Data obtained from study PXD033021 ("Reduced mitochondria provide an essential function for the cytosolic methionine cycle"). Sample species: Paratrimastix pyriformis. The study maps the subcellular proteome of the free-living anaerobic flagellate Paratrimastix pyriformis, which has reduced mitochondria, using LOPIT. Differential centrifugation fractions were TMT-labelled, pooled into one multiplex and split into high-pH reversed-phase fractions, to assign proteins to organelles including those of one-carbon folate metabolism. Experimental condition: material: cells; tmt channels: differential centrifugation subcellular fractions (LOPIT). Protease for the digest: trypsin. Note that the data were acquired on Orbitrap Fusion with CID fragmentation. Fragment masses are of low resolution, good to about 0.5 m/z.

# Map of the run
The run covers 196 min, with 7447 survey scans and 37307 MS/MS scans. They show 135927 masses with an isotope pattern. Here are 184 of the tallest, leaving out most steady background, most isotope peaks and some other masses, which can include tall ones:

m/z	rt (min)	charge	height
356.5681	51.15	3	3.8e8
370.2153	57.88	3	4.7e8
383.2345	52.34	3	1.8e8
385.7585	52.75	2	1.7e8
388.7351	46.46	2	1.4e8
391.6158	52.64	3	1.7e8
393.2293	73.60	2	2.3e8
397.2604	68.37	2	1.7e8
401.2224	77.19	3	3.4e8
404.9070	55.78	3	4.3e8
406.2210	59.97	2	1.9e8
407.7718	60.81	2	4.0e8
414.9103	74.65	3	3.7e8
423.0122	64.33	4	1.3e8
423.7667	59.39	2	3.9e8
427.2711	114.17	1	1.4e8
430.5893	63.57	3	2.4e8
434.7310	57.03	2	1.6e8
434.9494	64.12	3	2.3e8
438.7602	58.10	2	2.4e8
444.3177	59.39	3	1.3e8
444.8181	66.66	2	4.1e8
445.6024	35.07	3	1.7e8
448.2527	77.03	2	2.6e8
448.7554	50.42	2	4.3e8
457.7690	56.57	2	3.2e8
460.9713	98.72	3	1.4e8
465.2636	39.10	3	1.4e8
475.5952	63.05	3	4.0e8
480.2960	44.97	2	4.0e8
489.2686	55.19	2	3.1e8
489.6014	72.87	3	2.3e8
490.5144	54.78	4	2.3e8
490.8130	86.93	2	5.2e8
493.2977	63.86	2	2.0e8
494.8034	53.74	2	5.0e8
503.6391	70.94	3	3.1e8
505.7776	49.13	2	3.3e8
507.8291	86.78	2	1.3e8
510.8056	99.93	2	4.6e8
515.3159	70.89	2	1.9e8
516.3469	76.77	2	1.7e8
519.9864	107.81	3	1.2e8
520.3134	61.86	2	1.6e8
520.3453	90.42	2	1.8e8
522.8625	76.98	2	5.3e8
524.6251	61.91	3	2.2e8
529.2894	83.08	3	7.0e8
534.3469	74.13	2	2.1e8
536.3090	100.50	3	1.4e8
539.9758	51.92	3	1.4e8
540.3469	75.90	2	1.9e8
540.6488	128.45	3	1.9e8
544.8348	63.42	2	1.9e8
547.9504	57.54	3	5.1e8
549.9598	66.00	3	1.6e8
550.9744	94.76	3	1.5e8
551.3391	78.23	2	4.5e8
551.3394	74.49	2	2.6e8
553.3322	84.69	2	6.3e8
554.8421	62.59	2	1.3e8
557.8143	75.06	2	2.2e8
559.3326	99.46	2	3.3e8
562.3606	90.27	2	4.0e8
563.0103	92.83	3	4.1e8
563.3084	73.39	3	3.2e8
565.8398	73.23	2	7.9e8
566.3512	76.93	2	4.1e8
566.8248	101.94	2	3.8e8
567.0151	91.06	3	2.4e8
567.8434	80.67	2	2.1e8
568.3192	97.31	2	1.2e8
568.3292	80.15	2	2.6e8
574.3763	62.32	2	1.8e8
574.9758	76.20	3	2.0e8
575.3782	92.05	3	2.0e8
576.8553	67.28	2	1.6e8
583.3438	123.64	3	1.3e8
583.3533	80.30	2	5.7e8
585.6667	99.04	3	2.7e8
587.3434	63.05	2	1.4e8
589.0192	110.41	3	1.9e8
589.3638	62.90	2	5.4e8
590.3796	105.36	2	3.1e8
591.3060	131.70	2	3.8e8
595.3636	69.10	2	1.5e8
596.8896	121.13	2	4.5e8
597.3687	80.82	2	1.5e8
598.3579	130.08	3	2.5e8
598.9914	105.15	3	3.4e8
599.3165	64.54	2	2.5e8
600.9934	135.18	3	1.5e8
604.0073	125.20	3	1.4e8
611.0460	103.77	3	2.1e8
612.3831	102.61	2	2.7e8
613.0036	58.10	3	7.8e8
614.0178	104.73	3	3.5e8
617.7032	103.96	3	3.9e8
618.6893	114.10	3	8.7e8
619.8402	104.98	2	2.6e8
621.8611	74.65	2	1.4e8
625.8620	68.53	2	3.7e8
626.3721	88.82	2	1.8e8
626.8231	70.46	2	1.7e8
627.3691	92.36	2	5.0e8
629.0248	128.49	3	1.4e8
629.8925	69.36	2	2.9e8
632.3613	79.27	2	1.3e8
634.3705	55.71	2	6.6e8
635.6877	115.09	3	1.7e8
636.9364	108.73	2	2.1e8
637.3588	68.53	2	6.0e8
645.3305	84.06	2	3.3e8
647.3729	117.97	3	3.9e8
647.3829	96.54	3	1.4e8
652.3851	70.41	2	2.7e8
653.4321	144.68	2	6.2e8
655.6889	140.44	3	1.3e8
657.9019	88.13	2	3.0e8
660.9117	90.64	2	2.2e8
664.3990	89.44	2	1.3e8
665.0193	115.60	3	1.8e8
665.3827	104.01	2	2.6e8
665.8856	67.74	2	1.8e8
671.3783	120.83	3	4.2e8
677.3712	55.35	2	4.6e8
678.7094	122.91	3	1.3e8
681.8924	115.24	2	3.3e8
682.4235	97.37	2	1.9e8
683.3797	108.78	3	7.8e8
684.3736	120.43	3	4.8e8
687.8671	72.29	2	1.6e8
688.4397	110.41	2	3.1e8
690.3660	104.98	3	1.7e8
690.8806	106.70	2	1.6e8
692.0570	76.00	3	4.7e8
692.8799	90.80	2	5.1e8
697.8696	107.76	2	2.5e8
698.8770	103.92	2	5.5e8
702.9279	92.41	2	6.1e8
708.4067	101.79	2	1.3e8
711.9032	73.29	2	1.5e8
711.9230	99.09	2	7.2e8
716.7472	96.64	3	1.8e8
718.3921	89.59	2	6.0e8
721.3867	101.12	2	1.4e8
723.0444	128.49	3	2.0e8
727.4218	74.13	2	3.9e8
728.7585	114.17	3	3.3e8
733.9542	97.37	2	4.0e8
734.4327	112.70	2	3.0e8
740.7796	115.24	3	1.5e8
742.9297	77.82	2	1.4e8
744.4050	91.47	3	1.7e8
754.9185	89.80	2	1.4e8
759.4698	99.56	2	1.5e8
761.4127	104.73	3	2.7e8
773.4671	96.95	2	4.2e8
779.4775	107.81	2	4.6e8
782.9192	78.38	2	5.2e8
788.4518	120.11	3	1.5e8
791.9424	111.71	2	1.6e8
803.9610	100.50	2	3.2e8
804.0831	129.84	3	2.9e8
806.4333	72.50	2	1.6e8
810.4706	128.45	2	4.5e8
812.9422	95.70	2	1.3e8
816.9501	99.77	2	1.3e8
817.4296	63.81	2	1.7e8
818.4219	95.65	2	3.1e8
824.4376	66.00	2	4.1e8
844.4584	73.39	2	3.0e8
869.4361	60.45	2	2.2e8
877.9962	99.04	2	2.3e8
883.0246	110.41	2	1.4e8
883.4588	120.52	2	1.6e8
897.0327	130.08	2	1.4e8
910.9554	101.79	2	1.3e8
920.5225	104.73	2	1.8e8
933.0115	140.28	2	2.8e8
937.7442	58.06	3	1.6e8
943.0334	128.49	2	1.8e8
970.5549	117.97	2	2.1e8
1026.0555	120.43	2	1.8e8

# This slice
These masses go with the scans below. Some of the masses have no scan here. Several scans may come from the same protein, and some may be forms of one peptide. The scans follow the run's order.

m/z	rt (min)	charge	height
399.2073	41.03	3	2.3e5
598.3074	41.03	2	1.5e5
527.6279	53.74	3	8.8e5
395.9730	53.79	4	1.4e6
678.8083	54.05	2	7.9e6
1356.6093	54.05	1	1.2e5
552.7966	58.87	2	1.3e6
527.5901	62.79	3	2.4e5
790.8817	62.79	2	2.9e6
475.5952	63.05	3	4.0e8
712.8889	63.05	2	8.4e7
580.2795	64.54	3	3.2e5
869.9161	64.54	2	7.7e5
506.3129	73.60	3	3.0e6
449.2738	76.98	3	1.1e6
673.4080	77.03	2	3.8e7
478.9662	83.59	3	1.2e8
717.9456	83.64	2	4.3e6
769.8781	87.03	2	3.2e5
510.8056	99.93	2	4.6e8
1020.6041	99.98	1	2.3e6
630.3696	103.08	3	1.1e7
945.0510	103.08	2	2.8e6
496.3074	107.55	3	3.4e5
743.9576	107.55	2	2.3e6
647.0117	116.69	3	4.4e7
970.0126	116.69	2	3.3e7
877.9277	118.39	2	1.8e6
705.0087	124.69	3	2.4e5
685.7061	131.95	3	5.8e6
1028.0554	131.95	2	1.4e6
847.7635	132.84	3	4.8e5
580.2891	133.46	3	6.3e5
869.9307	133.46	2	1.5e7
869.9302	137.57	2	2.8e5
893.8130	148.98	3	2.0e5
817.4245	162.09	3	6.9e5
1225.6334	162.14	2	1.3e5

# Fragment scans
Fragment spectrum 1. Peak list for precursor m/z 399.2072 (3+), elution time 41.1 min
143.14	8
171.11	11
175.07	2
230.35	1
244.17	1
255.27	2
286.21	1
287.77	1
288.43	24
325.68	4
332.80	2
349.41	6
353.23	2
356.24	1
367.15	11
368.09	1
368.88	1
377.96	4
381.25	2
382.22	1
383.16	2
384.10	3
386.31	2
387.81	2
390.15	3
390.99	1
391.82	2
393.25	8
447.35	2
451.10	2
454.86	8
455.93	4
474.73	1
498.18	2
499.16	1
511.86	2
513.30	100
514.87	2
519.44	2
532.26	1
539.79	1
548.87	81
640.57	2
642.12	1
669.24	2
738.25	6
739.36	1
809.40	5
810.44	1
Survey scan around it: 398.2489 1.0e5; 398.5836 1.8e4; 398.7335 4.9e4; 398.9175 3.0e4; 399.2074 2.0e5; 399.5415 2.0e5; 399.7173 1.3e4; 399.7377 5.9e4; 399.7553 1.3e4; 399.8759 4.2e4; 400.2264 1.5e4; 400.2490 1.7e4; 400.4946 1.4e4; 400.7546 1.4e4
Match: VADQIHEDLR
Reliability: 99%
Protein: Glyceraldehyde-3-phosphate dehydrogenase (GAPDH3, A0SNX1)
Interpreted peaks:
513.30 → y(8)²⁺
548.87 → y(9)²⁺
288.43 → y(2)
171.11 → b(2)
454.86 → b(8)²⁺
143.14 → a(2)
393.25 → parent-H2O³⁺
255.27 → b(5)-H2O²⁺
332.80 → b(6)²⁺
391.82 → y(6)²⁺

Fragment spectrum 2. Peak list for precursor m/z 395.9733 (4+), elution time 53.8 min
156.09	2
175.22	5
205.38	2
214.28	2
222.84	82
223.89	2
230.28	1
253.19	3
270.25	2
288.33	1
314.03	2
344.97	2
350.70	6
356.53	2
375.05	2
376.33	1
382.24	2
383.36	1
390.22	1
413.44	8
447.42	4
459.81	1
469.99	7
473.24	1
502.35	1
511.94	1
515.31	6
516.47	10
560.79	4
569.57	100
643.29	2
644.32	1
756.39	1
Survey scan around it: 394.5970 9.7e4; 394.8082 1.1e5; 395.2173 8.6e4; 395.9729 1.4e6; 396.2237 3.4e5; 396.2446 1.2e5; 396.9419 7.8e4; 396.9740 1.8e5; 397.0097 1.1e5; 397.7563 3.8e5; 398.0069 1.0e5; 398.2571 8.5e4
Match: (+229.16)-VADQIHEDLRR
Reliability: 99%
Protein: Glyceraldehyde-3-phosphate dehydrogenase (GAPDH3, A0SNX1)
Interpreted peaks:
569.57 → b(8)²⁺
222.84 → y(3)²⁺
413.44 → y(6)²⁺
515.31 → b(3)
175.22 → y(1)
447.42 → b(6)²⁺
382.24 → b(2)-H2O

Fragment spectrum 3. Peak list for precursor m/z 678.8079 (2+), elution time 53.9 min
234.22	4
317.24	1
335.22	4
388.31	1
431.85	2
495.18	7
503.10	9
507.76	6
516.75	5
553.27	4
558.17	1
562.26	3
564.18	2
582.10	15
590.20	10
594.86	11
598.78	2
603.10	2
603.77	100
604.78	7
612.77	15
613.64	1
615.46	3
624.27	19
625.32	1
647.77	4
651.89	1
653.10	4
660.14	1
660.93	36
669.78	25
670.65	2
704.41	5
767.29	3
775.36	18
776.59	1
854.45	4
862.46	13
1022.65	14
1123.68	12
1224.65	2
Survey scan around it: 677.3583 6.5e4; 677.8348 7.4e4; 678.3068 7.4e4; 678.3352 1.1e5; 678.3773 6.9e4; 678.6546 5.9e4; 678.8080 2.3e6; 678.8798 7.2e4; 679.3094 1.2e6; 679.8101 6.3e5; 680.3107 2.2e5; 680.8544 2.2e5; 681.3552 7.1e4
Match: (+229.16)-C(+57.02)ISNASC(+57.02)TTN
Reliability: 99%
Protein: Glyceraldehyde-3-phosphate dehydrogenase (GAPDH3, A0SNX1)
Interpreted peaks:
669.78 → parent-H2O²⁺
775.36 → b(5)
582.10 → y(5)
1022.65 → b(7)
862.46 → b(6)
1123.68 → b(8)
590.20 → b(3)
503.10 → b(2)
495.18 → y(4)
704.41 → b(4)
335.22 → y(3)
854.45 → y(8)
234.22 → y(2)
653.10 → y(6)
562.26 → a(3)
767.29 → y(7)
1224.65 → b(9)

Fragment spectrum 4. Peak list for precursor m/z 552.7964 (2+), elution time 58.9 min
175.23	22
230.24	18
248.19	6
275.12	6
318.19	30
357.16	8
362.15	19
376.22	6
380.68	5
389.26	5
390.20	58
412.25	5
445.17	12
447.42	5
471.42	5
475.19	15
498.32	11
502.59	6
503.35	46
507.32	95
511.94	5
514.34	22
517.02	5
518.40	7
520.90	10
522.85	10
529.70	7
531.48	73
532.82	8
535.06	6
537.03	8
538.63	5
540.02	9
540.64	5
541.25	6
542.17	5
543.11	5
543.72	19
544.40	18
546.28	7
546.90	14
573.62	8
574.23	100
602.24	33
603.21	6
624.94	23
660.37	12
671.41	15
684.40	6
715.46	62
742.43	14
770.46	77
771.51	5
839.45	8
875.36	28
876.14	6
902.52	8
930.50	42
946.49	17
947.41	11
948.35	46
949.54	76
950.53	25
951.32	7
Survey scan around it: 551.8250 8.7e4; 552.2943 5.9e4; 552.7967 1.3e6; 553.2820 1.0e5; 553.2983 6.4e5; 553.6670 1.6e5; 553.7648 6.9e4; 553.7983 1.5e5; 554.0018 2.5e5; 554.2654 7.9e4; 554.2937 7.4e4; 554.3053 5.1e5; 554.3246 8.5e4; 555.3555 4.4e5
Match: (+229.16)-C(+57.02)LAPVC(+57.02)R
Reliability: 99%
Protein: Glyceraldehyde-3-phosphate dehydrogenase (GAPDH3, A0SNX1)
Interpreted peaks:
574.23 → b(3)
770.46 → b(5)
531.48 → y(4)
715.46 → y(6)
390.20 → b(1)
503.35 → b(2)
930.50 → b(6)
602.24 → y(5)
318.19 → y(2)-NH3
514.34 → y(4)-NH3
175.23 → y(1)
362.15 → a(1)
543.72 → parent-H2O²⁺
671.41 → b(4)
475.19 → a(2)
742.43 → a(5)
902.52 → a(6)
546.28 → a(3)
603.21 → y(5) M+1
771.51 → b(5) M+1

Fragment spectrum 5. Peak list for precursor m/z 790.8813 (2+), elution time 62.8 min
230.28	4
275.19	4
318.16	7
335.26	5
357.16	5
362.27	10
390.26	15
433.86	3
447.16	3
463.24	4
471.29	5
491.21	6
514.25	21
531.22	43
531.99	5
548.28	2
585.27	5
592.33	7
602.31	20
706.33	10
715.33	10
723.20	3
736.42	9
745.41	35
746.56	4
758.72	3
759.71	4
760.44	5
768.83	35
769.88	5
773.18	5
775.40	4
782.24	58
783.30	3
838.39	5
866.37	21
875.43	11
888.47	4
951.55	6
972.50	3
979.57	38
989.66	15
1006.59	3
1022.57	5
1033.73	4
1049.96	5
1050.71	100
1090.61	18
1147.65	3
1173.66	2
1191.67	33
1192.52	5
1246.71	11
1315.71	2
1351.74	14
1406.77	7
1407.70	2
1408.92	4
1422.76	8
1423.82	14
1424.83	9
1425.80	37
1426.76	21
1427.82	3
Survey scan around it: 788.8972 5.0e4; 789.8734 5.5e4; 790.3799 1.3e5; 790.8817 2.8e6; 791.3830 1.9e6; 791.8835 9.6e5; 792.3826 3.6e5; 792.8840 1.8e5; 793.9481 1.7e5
Against scan 4, the neutral mass is about 476.17 Da heavier. The peaks in common include scan 4's b(1), y(4), y(5) and y(6). Moved by the same mass: scan 4's b(2) to 979.57 (b(6) here), b(3) to 1050.71 (b(7) here), b(4) to 1147.65 (b(8) here), b(5) to 1246.71 (b(9) here), b(6) to 1406.77 (b(10) here).
Match: (+229.16)-C(+57.02)TTNC(+57.02)LAPVC(+57.02)R
Reliability: 99%
Protein: Glyceraldehyde-3-phosphate dehydrogenase (GAPDH3, A0SNX1)
Interpreted peaks:
1050.71 → b(7)
782.24 → parent-H2O²⁺
531.22 → y(4)
979.57 → b(6)
1191.67 → y(10)
866.37 → b(5)
514.25 → y(4)-NH3
602.31 → y(5)
1090.61 → y(9)
989.66 → y(8)
390.26 → b(1)
1246.71 → b(9)
875.43 → y(7)
715.33 → y(6)
706.33 → b(4)
362.27 → a(1)
592.33 → b(3)
318.16 → y(2)-NH3
1406.77 → b(10)
951.55 → a(6)
491.21 → b(2)
1022.57 → a(7)
585.27 → y(5)-NH3
838.39 → a(5)
1192.52 → y(10) M+1
335.26 → y(2)
463.24 → a(2)
1147.65 → b(8)
972.50 → y(8)-NH3
1173.66 → y(10)-H2O
1407.70 → b(10) M+1

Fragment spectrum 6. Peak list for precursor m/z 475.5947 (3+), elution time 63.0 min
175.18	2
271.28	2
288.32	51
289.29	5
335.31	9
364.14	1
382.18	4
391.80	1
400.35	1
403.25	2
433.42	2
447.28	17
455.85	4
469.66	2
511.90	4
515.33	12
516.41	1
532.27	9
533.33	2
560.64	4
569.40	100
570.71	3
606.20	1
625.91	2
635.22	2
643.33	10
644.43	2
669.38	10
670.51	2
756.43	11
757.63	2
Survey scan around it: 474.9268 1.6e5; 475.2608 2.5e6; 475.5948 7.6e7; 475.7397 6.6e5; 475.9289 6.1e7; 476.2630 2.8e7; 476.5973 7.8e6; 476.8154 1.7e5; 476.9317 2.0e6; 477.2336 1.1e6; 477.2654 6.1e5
Compared with scan 2, this peptide measures about 156.10 Da lighter. Shared peaks include scan 2's b(3), b(8)²⁺ and y(1). Moved by the same mass, divided by the ion's charge: that scan's y(6)²⁺ to 335.31 (y(5)²⁺ here).
Match: (+229.16)-VADQIHEDLR
Reliability: 99%
Protein: Glyceraldehyde-3-phosphate dehydrogenase (GAPDH3, A0SNX1)
Interpreted peaks:
569.40 → b(8)²⁺
288.32 → y(2)
515.33 → b(3)
756.43 → b(5)
669.38 → y(5)
643.33 → b(4)
532.27 → y(4)
335.31 → y(5)²⁺
511.90 → b(7)²⁺
455.85 → y(7)²⁺
644.43 → b(4) M+1
757.63 → b(5) M+1
175.18 → y(1)
533.33 → y(4) M+1
670.51 → y(5) M+1
516.41 → b(3) M+1

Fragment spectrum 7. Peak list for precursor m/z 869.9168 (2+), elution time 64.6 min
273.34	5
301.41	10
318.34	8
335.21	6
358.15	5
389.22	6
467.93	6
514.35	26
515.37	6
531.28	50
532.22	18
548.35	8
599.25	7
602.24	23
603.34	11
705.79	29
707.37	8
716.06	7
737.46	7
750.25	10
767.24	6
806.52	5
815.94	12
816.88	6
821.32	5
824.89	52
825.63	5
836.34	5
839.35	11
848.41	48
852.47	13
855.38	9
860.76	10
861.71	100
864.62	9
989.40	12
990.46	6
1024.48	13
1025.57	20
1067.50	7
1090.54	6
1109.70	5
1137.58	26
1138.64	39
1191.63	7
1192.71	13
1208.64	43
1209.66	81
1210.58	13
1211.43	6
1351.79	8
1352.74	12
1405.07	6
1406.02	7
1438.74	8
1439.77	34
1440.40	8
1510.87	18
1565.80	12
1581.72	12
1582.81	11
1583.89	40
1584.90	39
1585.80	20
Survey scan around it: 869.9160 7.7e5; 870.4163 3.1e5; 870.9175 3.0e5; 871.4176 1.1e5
Against scan 5, this peptide measures about 158.07 Da heavier. Shared peaks include that scan's y(2), y(4), y(5), y(8) and y(9). Moved by the same mass: scan 5's b(1) to 548.35 (b(3) here), b(3) to 750.25 (b(5) here), b(5) to 1024.48 (b(7) here), b(6) to 1137.58 (b(8) here), b(7) to 1208.64 (b(9) here).
Match: (+229.16)-ASC(+57.02)TTNC(+57.02)LAPVC(+57.02)R
Reliability: 99%
Protein: Glyceraldehyde-3-phosphate dehydrogenase (GAPDH3, A0SNX1)
Interpreted peaks:
531.28 → y(4)
1208.64 → b(9)
514.35 → y(4)-NH3
1137.58 → b(8)
602.24 → y(5)
532.22 → y(4) M+1
1024.48 → b(7)
989.40 → y(8)
603.34 → y(5) M+1
750.25 → b(5)
301.41 → b(1)
860.76 → parent-H2O²⁺
1438.74 → y(12)
1351.79 → y(11)
548.35 → b(3)
990.46 → y(8) M+1
1090.54 → y(9)
515.37 → y(4)-NH3 M+1
335.21 → y(2)
273.34 → a(1)
358.15 → y(6)²⁺

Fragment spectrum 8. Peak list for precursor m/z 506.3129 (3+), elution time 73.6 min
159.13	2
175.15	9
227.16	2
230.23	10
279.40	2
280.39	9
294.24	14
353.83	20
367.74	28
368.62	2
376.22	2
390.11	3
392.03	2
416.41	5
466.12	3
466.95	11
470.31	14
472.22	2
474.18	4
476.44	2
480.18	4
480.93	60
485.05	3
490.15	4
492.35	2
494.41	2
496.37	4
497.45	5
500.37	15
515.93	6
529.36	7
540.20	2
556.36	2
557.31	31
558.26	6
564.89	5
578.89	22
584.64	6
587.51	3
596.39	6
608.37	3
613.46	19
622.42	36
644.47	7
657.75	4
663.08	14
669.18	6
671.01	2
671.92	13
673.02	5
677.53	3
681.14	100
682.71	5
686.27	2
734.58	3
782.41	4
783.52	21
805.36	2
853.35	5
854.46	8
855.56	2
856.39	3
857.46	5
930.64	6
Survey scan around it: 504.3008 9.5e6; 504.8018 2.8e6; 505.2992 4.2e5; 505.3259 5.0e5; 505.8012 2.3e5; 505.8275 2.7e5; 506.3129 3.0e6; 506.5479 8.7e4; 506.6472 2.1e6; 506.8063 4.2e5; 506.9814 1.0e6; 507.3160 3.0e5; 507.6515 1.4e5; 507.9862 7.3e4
Match: (+229.16)-K(+229.16)FPEPVSVR
Reliability: 99%
Protein: Glyceraldehyde-3-phosphate dehydrogenase (GAPDH3, A0SNX1)
Interpreted peaks:
480.93 → b(4)²⁺
622.42 → b(7)²⁺
557.31 → y(5)
367.74 → b(2)²⁺
578.89 → b(6)²⁺
783.52 → y(7)
613.46 → b(7)-H2O²⁺
500.37 → parent-H2O³⁺
663.08 → b(8)-H2O²⁺
294.24 → b(1)²⁺
671.92 → b(8)²⁺
175.15 → y(1)
529.36 → b(5)²⁺
558.26 → y(5) M+1
930.64 → y(8)
734.58 → b(2)
587.51 → b(1)

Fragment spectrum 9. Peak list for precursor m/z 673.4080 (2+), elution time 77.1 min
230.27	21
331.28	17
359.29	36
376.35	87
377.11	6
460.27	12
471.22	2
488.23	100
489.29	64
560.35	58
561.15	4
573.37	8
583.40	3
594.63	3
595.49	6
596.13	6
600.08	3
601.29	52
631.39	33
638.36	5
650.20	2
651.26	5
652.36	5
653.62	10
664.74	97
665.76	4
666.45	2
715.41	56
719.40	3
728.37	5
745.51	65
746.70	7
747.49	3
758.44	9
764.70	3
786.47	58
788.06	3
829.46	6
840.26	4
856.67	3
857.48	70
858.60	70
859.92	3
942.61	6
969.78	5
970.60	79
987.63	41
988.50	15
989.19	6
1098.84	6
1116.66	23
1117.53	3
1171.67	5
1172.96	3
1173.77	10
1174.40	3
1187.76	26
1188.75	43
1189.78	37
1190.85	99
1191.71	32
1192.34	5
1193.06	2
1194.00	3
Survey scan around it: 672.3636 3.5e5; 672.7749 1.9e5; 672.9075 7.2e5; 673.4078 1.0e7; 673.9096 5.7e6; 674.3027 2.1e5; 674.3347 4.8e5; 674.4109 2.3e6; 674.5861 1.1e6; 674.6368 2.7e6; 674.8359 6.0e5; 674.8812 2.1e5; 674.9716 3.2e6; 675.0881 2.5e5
Match: (+229.16)-EEINAAIK(+229.16)
Reliability: 99%
Protein: Glyceraldehyde-3-phosphate dehydrogenase (GAPDH3, A0SNX1)
Interpreted peaks:
488.23 → b(2)
664.74 → parent-H2O²⁺
376.35 → y(1)
970.60 → b(7)
857.48 → b(6)
858.60 → y(6)
745.51 → y(5)
786.47 → b(5)
560.35 → y(3)
715.41 → b(4)
601.29 → b(3)
987.63 → y(7)
359.29 → b(1)
631.39 → y(4)
331.28 → a(1)
988.50 → y(7) M+1
460.27 → a(2)
758.44 → a(5)
573.37 → a(3)
746.70 → y(5) M+1
829.46 → a(6)
942.61 → a(7)
561.15 → y(3) M+1
583.40 → b(3)-H2O

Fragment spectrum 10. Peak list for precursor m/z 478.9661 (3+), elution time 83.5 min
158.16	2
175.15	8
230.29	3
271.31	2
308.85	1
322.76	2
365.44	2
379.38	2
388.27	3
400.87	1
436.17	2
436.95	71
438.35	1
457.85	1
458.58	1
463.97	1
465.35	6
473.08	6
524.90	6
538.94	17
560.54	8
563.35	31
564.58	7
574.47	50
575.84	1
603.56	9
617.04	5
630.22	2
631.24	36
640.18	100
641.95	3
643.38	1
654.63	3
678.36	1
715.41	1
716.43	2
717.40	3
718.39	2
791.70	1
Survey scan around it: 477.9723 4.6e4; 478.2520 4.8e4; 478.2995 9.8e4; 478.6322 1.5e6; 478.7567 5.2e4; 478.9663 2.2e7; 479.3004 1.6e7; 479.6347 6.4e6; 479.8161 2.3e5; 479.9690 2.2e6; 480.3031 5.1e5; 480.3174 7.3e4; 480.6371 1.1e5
Match: (+229.16)-GK(+229.16)LDGFALR
Reliability: 99%
Protein: Glyceraldehyde-3-phosphate dehydrogenase (GAPDH3, A0SNX1)
Interpreted peaks:
436.95 → b(4)²⁺
574.47 → b(7)²⁺
631.24 → b(8)²⁺
563.35 → y(5)
538.94 → b(6)²⁺
175.15 → y(1)
465.35 → b(5)²⁺
473.08 → parent-H2O³⁺

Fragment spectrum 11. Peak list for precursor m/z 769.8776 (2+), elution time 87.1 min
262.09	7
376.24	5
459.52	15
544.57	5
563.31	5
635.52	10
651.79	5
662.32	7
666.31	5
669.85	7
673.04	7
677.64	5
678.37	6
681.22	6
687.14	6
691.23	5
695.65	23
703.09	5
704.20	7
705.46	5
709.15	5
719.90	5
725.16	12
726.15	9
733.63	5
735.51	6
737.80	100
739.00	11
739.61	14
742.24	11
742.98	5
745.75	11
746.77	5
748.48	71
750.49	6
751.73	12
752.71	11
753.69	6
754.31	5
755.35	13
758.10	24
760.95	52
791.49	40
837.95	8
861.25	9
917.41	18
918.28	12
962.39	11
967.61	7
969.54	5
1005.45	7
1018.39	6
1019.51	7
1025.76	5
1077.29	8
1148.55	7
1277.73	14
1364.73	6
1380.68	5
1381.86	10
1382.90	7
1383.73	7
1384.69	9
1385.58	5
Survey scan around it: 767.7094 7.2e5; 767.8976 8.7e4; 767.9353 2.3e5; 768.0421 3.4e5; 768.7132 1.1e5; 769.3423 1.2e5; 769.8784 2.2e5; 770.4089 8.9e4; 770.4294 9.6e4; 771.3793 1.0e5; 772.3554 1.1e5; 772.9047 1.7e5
Match: (+229.16)-GSC(+57.02)VDLTWESR
Reliability: 99%
Protein: Glyceraldehyde-3-phosphate dehydrogenase (GAPDH3, A0SNX1)
Interpreted peaks:
748.48 → b(5)
760.95 → parent-H2O²⁺
791.49 → y(6)
1277.73 → b(9)
962.39 → b(7)
1005.45 → y(8)
262.09 → y(2)
678.37 → y(5)
1364.73 → b(10)

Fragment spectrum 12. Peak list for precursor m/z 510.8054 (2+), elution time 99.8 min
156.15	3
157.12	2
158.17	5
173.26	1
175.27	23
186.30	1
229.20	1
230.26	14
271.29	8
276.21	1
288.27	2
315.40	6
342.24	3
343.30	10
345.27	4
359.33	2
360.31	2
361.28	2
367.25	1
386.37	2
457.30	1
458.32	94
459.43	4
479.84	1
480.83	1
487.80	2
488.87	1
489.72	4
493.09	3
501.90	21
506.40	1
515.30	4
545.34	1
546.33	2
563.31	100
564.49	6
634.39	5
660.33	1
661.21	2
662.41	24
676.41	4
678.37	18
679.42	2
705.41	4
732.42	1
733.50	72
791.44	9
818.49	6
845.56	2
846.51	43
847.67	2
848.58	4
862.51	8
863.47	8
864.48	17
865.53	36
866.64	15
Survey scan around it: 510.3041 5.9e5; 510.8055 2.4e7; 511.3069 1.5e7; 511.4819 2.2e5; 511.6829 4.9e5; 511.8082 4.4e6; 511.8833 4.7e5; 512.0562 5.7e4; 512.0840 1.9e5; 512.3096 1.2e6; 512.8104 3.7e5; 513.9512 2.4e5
Match: (+229.16)-LDGFALR
Reliability: 99%
Protein: Glyceraldehyde-3-phosphate dehydrogenase (GAPDH3, A0SNX1)
Interpreted peaks:
563.31 → y(5)
458.32 → b(2)
733.50 → b(5)
846.51 → b(6)
662.41 → b(4)
175.27 → y(1)
501.90 → parent-H2O²⁺
678.37 → y(6)
343.30 → b(1)
271.29 → y(2)-NH3
818.49 → a(6)
564.49 → y(5) M+1
315.40 → a(1)
158.17 → y(1)-NH3
634.39 → a(4)
515.30 → b(3)
705.41 → a(5)
459.43 → b(2) M+1
342.24 → y(3)-NH3
679.42 → y(6) M+1
288.27 → y(2)
847.67 → b(6) M+1

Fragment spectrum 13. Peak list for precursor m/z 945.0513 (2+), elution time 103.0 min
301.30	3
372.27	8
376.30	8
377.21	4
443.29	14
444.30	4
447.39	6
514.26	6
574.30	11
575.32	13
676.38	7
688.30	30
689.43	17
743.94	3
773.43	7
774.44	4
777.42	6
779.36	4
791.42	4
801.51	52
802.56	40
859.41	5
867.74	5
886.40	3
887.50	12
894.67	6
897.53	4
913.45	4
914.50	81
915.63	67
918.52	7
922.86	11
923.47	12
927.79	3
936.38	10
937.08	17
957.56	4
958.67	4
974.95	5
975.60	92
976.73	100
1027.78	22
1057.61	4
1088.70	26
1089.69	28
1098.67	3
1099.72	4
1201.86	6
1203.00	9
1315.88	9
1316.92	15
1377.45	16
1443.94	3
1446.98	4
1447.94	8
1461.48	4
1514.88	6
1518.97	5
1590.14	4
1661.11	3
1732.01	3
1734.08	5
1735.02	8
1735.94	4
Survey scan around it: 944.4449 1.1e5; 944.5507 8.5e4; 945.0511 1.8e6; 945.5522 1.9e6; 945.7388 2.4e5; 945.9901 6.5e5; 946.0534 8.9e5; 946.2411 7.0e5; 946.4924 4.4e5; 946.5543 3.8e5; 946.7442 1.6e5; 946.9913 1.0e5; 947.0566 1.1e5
Match: (+229.16)-AAAMNIIPTTTGAAK(+229.16)
Reliability: 99%
Protein: Glyceraldehyde-3-phosphate dehydrogenase (GAPDH3, A0SNX1)
Interpreted peaks:
975.60 → y(8)
914.50 → b(7)
801.51 → b(6)
688.30 → b(5)
1088.70 → y(9)
689.43 → b(5) M+1
443.29 → b(3)
575.32 → y(4)
574.30 → b(4)
936.38 → parent-H2O²⁺
1315.88 → y(11)
372.27 → b(2)
376.30 → y(1)
773.43 → a(6)
676.38 → y(5)
447.39 → y(2)
777.42 → y(6)
1201.86 → y(10)
444.30 → b(3) M+1
957.56 → y(8)-H2O
1446.98 → y(12)
897.53 → b(7)-NH3
301.30 → b(1)

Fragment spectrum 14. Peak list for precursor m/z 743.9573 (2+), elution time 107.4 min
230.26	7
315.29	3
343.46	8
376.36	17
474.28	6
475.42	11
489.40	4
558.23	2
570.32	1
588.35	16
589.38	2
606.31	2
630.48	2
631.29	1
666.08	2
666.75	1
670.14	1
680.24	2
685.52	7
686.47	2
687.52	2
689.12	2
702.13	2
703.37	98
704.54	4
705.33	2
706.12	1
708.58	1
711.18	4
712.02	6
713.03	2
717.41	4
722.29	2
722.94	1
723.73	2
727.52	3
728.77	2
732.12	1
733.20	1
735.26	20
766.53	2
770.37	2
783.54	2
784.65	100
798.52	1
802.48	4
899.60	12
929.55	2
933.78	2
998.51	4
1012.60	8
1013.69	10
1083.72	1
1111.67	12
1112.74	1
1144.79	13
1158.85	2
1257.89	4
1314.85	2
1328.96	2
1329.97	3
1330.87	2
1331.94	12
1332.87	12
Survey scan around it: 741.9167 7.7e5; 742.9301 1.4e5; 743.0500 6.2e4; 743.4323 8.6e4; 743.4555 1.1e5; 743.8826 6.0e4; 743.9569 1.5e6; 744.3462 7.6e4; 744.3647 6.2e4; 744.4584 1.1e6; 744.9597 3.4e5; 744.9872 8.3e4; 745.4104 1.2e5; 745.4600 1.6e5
Match: (+229.16)-VAEC(+57.02)LPVLK(+229.16)
Reliability: 98%
Protein: Glyceraldehyde-3-phosphate dehydrogenase (GAPDH3, A0SNX1)
Interpreted peaks:
735.26 → parent-H2O²⁺
376.36 → y(1)
588.35 → y(3)
1111.67 → b(8)
899.60 → b(6)
343.46 → y(4)²⁺
685.52 → y(4)
489.40 → y(2)
998.51 → b(7)
802.48 → b(5)
686.47 → y(4) M+1
589.38 → y(3) M+1
1112.74 → b(8) M+1

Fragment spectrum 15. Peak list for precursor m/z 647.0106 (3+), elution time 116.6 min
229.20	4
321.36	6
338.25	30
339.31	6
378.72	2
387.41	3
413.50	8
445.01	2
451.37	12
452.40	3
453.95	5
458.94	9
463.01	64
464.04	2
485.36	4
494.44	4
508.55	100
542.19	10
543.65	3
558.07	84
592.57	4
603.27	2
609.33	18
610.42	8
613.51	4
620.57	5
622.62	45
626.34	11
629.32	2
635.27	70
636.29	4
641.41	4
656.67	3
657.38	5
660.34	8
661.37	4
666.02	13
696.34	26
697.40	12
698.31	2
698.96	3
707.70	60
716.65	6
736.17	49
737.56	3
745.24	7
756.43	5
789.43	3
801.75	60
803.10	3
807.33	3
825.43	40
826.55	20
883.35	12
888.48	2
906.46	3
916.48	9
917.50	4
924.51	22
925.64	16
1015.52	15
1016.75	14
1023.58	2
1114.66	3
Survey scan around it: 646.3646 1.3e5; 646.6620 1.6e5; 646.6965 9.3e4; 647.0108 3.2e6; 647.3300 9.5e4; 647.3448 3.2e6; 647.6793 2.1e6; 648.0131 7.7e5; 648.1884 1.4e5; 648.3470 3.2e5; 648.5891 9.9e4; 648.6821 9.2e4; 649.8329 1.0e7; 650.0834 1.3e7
Match: (+229.16)-AALGVDC(+57.02)VVESTGIYR
Reliability: 99%
Protein: Glyceraldehyde-3-phosphate dehydrogenase (GAPDH3, A0SNX1)
Interpreted peaks:
508.55 → b(8)²⁺
558.07 → b(9)²⁺
463.01 → y(8)²⁺
801.75 → b(14)²⁺
707.70 → b(12)-H2O²⁺
736.17 → b(13)-H2O²⁺
622.62 → b(10)²⁺
825.43 → y(7)
338.25 → y(2)
696.34 → y(6)
924.51 → y(8)
826.55 → y(7) M+1
609.33 → y(5)
925.64 → y(8) M+1
1015.52 → b(8)
666.02 → b(11)²⁺
697.40 → y(6) M+1
451.37 → y(3)
883.35 → b(15)²⁺
458.94 → b(7)²⁺
916.48 → b(7)
413.50 → y(7)²⁺
610.42 → y(5) M+1
756.43 → b(6)
485.36 → b(3)
917.50 → b(7) M+1
641.41 → b(5)
1114.66 → b(9)
807.33 → y(7)-H2O
906.46 → y(8)-H2O
452.40 → y(3) M+1
888.48 → a(7)
1023.58 → y(9)

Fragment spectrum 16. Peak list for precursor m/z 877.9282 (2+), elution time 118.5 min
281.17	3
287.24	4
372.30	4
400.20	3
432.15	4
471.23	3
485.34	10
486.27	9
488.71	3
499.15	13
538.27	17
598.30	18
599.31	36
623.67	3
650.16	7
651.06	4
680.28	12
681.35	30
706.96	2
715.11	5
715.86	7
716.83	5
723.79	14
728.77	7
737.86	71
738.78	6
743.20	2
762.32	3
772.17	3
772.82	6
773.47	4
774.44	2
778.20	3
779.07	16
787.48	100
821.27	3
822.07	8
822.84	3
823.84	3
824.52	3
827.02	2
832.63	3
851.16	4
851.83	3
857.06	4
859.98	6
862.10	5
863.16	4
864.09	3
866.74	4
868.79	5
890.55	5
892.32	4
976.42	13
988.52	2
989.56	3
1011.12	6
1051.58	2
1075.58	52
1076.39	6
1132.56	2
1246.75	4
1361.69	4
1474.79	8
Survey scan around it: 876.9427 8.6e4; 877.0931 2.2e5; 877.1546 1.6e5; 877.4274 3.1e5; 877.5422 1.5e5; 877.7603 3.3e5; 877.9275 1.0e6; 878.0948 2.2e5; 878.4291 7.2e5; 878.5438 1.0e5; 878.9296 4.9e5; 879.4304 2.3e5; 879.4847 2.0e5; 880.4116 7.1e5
Match: (+229.16)-EADGNM(+15.99)LVGNDIVY
Reliability: 99%
Protein: Glyceraldehyde-3-phosphate dehydrogenase (GAPDH3, A0SNX1)
Interpreted peaks:
1075.58 → b(8)
779.07 → y(7)
976.42 → b(7)
680.28 → y(6)
1474.79 → b(12)
1076.39 → b(8) M+1
1361.69 → b(11)
1246.75 → b(10)
892.32 → y(8)
762.32 → y(7)-NH3
281.17 → y(2)
1132.56 → b(9)

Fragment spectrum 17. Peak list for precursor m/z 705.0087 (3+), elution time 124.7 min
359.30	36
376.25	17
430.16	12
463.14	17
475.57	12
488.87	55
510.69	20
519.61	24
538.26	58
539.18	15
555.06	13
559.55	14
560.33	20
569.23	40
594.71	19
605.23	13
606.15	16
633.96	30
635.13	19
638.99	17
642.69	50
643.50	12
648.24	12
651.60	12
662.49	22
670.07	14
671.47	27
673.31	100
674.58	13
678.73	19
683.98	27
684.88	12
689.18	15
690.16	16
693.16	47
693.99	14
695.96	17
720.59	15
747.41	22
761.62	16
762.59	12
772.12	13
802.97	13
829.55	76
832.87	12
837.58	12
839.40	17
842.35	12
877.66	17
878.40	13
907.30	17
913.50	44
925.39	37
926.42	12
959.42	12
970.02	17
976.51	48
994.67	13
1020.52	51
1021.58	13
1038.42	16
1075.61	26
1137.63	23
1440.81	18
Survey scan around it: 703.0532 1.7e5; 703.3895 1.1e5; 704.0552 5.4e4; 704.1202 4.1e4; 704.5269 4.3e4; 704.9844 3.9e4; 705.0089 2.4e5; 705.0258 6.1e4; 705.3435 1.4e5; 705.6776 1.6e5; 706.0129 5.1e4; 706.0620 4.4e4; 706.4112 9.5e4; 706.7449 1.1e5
Match: (+229.16)-DVC(+47.98)DNTIVM(+15.99)GVNEAALR
Reliability: 75%
Protein: Glyceraldehyde-3-phosphate dehydrogenase (GAPDH3, A0SNX1), if the peptide is right
Interpreted peaks:
673.31 → y(6)
829.55 → y(8)
538.26 → y(10)²⁺
488.87 → y(9)²⁺
1020.52 → b(7)-H2O
642.69 → b(9)²⁺
976.51 → y(9)
913.50 → b(15)²⁺
569.23 → b(8)²⁺
925.39 → b(6)
359.30 → y(3)
633.96 → b(9)-H2O²⁺
671.47 → b(10)²⁺
1075.61 → y(10)
1137.63 → b(8)
662.49 → b(10)-H2O²⁺
560.33 → b(8)-H2O²⁺
1440.81 → b(11)
970.02 → b(16)²⁺
1038.42 → b(7)
1021.58 → b(7)-H2O M+1
842.35 → b(13)²⁺
926.42 → b(6) M+1

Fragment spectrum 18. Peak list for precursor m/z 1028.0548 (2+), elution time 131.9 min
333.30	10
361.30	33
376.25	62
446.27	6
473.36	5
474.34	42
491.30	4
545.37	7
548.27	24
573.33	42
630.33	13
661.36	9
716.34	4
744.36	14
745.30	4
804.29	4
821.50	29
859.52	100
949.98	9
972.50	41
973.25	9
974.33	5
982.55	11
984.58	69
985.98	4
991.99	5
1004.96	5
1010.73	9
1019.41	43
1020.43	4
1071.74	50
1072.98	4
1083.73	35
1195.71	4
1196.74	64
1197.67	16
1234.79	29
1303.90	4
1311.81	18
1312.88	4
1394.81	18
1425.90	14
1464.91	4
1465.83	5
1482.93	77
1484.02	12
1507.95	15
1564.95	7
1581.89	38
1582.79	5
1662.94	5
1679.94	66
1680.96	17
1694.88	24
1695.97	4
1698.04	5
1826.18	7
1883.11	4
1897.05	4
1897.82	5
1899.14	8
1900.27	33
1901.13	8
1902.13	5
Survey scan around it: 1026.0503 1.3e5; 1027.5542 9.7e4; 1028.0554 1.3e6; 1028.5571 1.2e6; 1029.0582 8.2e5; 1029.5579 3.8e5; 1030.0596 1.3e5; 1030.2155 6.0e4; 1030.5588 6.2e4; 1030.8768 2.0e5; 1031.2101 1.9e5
Match: (+229.16)-MLVGNDIVYC(+57.02)LGDK(+229.16)
Reliability: 99%
Protein: Glyceraldehyde-3-phosphate dehydrogenase (GAPDH3, A0SNX1)
Interpreted peaks:
859.52 → b(6)
1482.93 → y(11)
984.58 → y(6)
1679.94 → b(13)
1196.74 → y(8)
376.25 → y(1)
1071.74 → b(8)
1019.41 → parent-H2O²⁺
573.33 → b(3)
474.34 → b(2)
972.50 → b(7)
1581.89 → y(12)
1083.73 → y(7)
361.30 → b(1)
821.50 → y(5)
1234.79 → b(9)
548.27 → y(3)
1694.88 → y(13)
1394.81 → b(10)
1311.81 → y(9)
1680.96 → b(13) M+1
1197.67 → y(8) M+1
1507.95 → b(11)
1425.90 → y(10)
744.36 → b(5)
630.33 → b(4)
1484.02 → y(11) M+1
333.30 → a(1)
661.36 → y(4)
545.37 → a(3)
446.27 → a(2)
1582.79 → y(12) M+1
473.36 → y(2)-H2O
1662.94 → b(13)-NH3
1465.83 → y(11)-NH3
745.30 → b(5) M+1
491.30 → y(2)
1312.88 → y(9) M+1
1695.97 → y(13) M+1
1464.91 → y(11)-H2O

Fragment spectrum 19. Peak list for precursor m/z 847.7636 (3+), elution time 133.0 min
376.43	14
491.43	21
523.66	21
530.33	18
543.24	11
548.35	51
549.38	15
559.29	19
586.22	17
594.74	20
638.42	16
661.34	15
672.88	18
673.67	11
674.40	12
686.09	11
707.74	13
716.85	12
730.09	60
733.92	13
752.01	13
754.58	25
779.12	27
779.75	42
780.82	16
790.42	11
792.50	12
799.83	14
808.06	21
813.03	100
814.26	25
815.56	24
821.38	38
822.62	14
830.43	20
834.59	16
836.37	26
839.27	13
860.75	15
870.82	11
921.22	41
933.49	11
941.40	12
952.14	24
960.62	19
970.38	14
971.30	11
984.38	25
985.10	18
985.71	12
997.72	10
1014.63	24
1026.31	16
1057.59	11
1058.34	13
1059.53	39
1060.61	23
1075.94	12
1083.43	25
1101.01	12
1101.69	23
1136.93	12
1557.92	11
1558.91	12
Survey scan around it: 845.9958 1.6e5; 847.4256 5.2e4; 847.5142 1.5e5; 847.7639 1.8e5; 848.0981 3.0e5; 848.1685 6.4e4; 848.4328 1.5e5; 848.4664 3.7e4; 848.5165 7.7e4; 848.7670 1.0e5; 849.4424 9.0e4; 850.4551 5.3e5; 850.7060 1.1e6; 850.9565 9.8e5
Against scan 18, the neutral mass is about 486.17 Da heavier. Recurring here: that scan's y(1), y(2), y(3), y(4), y(5) and y(6). Shifted by that mass: that scan's b(2) to 960.62 (b(7) here), b(3) to 1059.53 (b(8) here), b(8) to 1557.92 (b(13) here).
Match: (+229.16)-EADGNMLVGNDIVYC(+57.02)LGDK(+229.16)
Reliability: 99%
Protein: Glyceraldehyde-3-phosphate dehydrogenase (GAPDH3, A0SNX1)
Interpreted peaks:
730.09 → b(12)²⁺
548.35 → y(3)
779.75 → b(13)²⁺
1059.53 → b(8)
821.38 → y(5)
1083.43 → y(7) or b(18)²⁺
984.38 → y(6)
1060.61 → b(8) M+1
491.43 → y(2)
830.43 → b(6)-NH3
960.62 → b(7)
530.33 → y(3)-H2O or b(8)²⁺
1026.31 → b(17)²⁺
661.34 → y(4)
549.38 → y(3) M+1
970.38 → y(15)²⁺
376.43 → y(1)
1558.91 → b(13) M+1
941.40 → b(15)²⁺
1557.92 → b(13)
997.72 → b(16)²⁺

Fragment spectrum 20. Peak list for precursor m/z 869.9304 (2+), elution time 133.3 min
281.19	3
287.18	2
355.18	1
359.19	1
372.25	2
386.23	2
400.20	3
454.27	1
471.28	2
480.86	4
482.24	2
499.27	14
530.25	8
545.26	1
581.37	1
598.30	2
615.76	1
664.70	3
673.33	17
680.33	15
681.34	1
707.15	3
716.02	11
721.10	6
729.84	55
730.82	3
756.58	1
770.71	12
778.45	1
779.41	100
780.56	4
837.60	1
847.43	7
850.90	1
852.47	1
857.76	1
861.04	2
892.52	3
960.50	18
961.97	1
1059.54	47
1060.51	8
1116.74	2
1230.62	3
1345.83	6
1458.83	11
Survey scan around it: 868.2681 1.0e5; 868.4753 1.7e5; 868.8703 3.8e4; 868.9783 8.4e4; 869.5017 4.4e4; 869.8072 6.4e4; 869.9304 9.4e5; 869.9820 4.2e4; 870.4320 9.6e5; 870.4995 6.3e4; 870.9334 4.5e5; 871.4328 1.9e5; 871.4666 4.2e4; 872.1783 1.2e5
Relative to scan 16, the neutral mass is about 16.00 Da lighter. The peaks in common include that scan's y(2), y(6), y(7) and y(8). Shifted by that mass: that scan's b(7) to 960.50, b(8) to 1059.54, b(10) to 1230.62, b(11) to 1345.83, b(12) to 1458.83.
Match: (+229.16)-EADGNMLVGNDIVY
Reliability: 99%
Protein: Glyceraldehyde-3-phosphate dehydrogenase (GAPDH3, A0SNX1)
Interpreted peaks:
779.41 → y(7)
1059.54 → b(8)
960.50 → b(7)
680.33 → y(6)
1458.83 → b(12)
1060.51 → b(8) M+1
847.43 → b(6)
1345.83 → b(11)
780.56 → y(7) M+1
281.19 → y(2)
1230.62 → b(10)
892.52 → y(8)
681.34 → y(6) M+1
545.26 → b(3)

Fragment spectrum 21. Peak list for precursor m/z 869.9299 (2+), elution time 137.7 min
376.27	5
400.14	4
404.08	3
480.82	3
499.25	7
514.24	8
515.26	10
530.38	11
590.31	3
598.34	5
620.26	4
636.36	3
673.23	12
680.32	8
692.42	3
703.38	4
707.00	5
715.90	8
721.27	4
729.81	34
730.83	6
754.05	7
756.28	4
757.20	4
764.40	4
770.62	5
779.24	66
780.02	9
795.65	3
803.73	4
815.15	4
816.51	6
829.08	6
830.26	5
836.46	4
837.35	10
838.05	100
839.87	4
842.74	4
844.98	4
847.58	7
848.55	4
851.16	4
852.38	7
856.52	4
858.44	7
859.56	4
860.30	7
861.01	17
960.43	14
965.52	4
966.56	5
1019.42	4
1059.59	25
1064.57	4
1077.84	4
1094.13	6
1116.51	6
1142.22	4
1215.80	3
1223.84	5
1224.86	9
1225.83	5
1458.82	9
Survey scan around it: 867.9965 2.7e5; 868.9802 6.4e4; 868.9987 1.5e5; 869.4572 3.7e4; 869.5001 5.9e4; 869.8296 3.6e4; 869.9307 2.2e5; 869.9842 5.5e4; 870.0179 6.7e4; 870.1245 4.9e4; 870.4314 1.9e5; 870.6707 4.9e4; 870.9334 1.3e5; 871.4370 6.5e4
Same precursor as scan 20, but 4 min later. The peaks in common include that scan's b(6), b(7), b(8), b(12), y(6) and y(7).
Match: (+229.16)-EADGNMLVGNDIVY
Reliability: 90%
Protein: Glyceraldehyde-3-phosphate dehydrogenase (GAPDH3, A0SNX1)
Interpreted peaks:
779.24 → y(7)
1059.59 → b(8)
861.01 → parent-H2O²⁺
960.43 → b(7)
1458.82 → b(12)
680.32 → y(6)
847.58 → b(6)
1116.51 → b(9)
376.27 → y(3)-H2O
848.55 → b(6) M+1

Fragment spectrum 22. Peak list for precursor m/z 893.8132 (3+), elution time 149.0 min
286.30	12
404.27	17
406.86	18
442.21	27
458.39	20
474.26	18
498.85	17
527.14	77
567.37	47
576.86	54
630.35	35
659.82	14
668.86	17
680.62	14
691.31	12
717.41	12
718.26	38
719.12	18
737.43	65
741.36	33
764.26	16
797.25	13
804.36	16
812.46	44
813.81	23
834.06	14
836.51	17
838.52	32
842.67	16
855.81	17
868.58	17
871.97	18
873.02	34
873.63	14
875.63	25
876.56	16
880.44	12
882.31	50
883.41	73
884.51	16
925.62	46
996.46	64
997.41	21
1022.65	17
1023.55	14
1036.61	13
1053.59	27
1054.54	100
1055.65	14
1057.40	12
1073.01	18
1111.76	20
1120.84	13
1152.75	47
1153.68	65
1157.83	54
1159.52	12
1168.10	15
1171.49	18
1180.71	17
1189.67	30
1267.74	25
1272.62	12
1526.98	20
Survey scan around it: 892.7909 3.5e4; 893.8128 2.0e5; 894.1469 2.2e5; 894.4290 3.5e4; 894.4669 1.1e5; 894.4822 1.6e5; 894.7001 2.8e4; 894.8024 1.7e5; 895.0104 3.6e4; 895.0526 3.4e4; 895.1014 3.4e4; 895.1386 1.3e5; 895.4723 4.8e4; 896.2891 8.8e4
Match: (+229.16)-DLPWAALGVDC(+57.02)VVESTGIYRAR selected as M+2
Reliability: 90%
Protein: Glyceraldehyde-3-phosphate dehydrogenase (GAPDH3, A0SNX1)
Interpreted peaks:
527.14 → a(3) or y(9)²⁺
883.41 → b(6)
996.46 → b(7)
1152.75 → b(9)
812.46 → b(5)
741.36 → b(4)
1053.59 → b(8)
1267.74 → b(10)
813.81 → b(13)²⁺
997.41 → b(7) M+1
458.39 → b(2)
1526.98 → b(12)
836.51 → y(7)
764.26 → b(12)²⁺
884.51 → b(6) M+1
1057.40 → b(18)²⁺
717.41 → y(6)-H2O

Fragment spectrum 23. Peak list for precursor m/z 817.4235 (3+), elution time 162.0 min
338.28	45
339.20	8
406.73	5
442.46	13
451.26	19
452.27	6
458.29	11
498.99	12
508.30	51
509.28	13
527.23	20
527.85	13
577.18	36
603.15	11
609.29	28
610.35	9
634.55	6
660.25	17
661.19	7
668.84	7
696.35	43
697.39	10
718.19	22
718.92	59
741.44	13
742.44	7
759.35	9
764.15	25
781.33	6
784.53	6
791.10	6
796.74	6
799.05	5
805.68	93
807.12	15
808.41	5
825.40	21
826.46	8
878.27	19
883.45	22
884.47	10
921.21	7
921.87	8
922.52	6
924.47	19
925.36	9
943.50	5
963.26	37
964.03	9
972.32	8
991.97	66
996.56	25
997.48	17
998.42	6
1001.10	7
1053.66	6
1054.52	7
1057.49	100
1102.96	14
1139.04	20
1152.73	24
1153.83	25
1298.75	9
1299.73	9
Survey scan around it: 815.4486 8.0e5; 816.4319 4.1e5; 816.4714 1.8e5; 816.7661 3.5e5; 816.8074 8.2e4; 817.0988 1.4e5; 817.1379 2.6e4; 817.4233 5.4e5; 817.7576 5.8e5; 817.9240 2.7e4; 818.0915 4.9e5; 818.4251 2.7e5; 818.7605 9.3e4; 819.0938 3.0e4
Against scan 15, the neutral mass is about 511.24 Da heavier. Recurring here: scan 15's y(2), y(3), y(5), y(6), y(7) and y(8). Moved by the same mass, divided by the ion's charge: that scan's b(3) to 996.56 (b(7) here), b(5) to 1152.73 (b(9) here), b(8)²⁺ to 764.15 (b(12)²⁺ here), b(10)²⁺ to 878.27 (b(14)²⁺ here), b(14)²⁺ to 1057.49 (b(18)²⁺ here).
Match: (+229.16)-DLPWAALGVDC(+57.02)VVESTGIYR
Reliability: 99%
Protein: Glyceraldehyde-3-phosphate dehydrogenase (GAPDH3, A0SNX1)
Interpreted peaks:
1057.49 → b(18)²⁺
718.92 → y(13)-H2O²⁺
508.30 → y(4)
338.28 → y(2)
696.35 → y(6)
963.26 → b(16)-H2O²⁺
609.29 → y(5)
764.15 → b(12)²⁺
996.56 → b(7)
1152.73 → b(9)
883.45 → b(6)
825.40 → y(7)
1139.04 → b(19)²⁺
878.27 → b(14)²⁺
451.26 → y(3)
924.47 → y(8)
997.48 → b(7) M+1
509.28 → y(4) M+1
741.44 → b(4)
442.46 → b(6)²⁺
498.99 → b(7)²⁺
458.29 → b(2)
884.47 → b(6) M+1
697.39 → y(6) M+1
925.36 → y(8) M+1
610.35 → y(5) M+1
826.46 → y(7) M+1
742.44 → b(4) M+1
634.55 → b(10)²⁺
452.27 → y(3) M+1
406.73 → b(5)²⁺
808.41 → y(7)-NH3

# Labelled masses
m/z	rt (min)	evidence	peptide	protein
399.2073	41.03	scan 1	VADQIHEDLR	GAPDH3
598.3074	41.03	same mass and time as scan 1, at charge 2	VADQIHEDLR	GAPDH3
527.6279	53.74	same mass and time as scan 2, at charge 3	(+229.16)-VADQIHEDLRR	GAPDH3
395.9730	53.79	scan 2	(+229.16)-VADQIHEDLRR	GAPDH3
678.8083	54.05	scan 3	(+229.16)-C(+57.02)ISNASC(+57.02)TTN	GAPDH3
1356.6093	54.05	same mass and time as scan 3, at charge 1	(+229.16)-C(+57.02)ISNASC(+57.02)TTN	GAPDH3
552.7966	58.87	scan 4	(+229.16)-C(+57.02)LAPVC(+57.02)R	GAPDH3
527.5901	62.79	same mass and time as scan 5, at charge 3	(+229.16)-C(+57.02)TTNC(+57.02)LAPVC(+57.02)R	GAPDH3
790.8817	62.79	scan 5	(+229.16)-C(+57.02)TTNC(+57.02)LAPVC(+57.02)R	GAPDH3
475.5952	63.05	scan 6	(+229.16)-VADQIHEDLR	GAPDH3
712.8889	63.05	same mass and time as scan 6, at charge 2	(+229.16)-VADQIHEDLR	GAPDH3
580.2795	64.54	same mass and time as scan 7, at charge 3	(+229.16)-ASC(+57.02)TTNC(+57.02)LAPVC(+57.02)R	GAPDH3
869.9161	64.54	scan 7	(+229.16)-ASC(+57.02)TTNC(+57.02)LAPVC(+57.02)R	GAPDH3
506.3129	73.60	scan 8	(+229.16)-K(+229.16)FPEPVSVR	GAPDH3
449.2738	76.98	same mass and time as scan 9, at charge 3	(+229.16)-EEINAAIK(+229.16)	GAPDH3
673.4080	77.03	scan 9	(+229.16)-EEINAAIK(+229.16)	GAPDH3
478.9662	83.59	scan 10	(+229.16)-GK(+229.16)LDGFALR	GAPDH3
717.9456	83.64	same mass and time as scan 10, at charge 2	(+229.16)-GK(+229.16)LDGFALR	GAPDH3
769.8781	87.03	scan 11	(+229.16)-GSC(+57.02)VDLTWESR	GAPDH3
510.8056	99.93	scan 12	(+229.16)-LDGFALR	GAPDH3
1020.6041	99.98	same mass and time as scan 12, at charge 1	(+229.16)-LDGFALR	GAPDH3
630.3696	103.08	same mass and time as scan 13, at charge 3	(+229.16)-AAAMNIIPTTTGAAK(+229.16)	GAPDH3
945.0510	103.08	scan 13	(+229.16)-AAAMNIIPTTTGAAK(+229.16)	GAPDH3
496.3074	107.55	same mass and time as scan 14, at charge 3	(+229.16)-VAEC(+57.02)LPVLK(+229.16)	GAPDH3
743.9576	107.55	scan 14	(+229.16)-VAEC(+57.02)LPVLK(+229.16)	GAPDH3
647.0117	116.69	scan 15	(+229.16)-AALGVDC(+57.02)VVESTGIYR	GAPDH3
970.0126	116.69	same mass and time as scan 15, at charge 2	(+229.16)-AALGVDC(+57.02)VVESTGIYR	GAPDH3
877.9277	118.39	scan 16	(+229.16)-EADGNM(+15.99)LVGNDIVY	GAPDH3
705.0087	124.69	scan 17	(+229.16)-DVC(+47.98)DNTIVM(+15.99)GVNEAALR (uncertain)	GAPDH3, if the peptide is right
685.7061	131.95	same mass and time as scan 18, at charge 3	(+229.16)-MLVGNDIVYC(+57.02)LGDK(+229.16)	GAPDH3
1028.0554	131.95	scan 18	(+229.16)-MLVGNDIVYC(+57.02)LGDK(+229.16)	GAPDH3
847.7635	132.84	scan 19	(+229.16)-EADGNMLVGNDIVYC(+57.02)LGDK(+229.16)	GAPDH3
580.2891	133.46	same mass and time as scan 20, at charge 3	(+229.16)-EADGNMLVGNDIVY	GAPDH3
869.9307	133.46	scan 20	(+229.16)-EADGNMLVGNDIVY	GAPDH3
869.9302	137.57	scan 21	(+229.16)-EADGNMLVGNDIVY	GAPDH3
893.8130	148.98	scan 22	(+229.16)-DLPWAALGVDC(+57.02)VVESTGIYRAR selected as M+2	GAPDH3
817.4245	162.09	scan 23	(+229.16)-DLPWAALGVDC(+57.02)VVESTGIYR	GAPDH3
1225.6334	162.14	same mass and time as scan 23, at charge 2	(+229.16)-DLPWAALGVDC(+57.02)VVESTGIYR	GAPDH3

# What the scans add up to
- Scans 1, 2, 3, 4, 5, 6, 7, 8, 9, 10, 11, 12, 13, 14, 15, 16, 18, 19, 20, 21, 22 and 23: 19 peptides of Glyceraldehyde-3-phosphate dehydrogenase (GAPDH3, A0SNX1). These scans cover residues 60-87, 92-113, 161-177, 202-212, 215-229, 231-248, 254-264 and 270-277 of its 351 residues. Scan 17 may belong here too.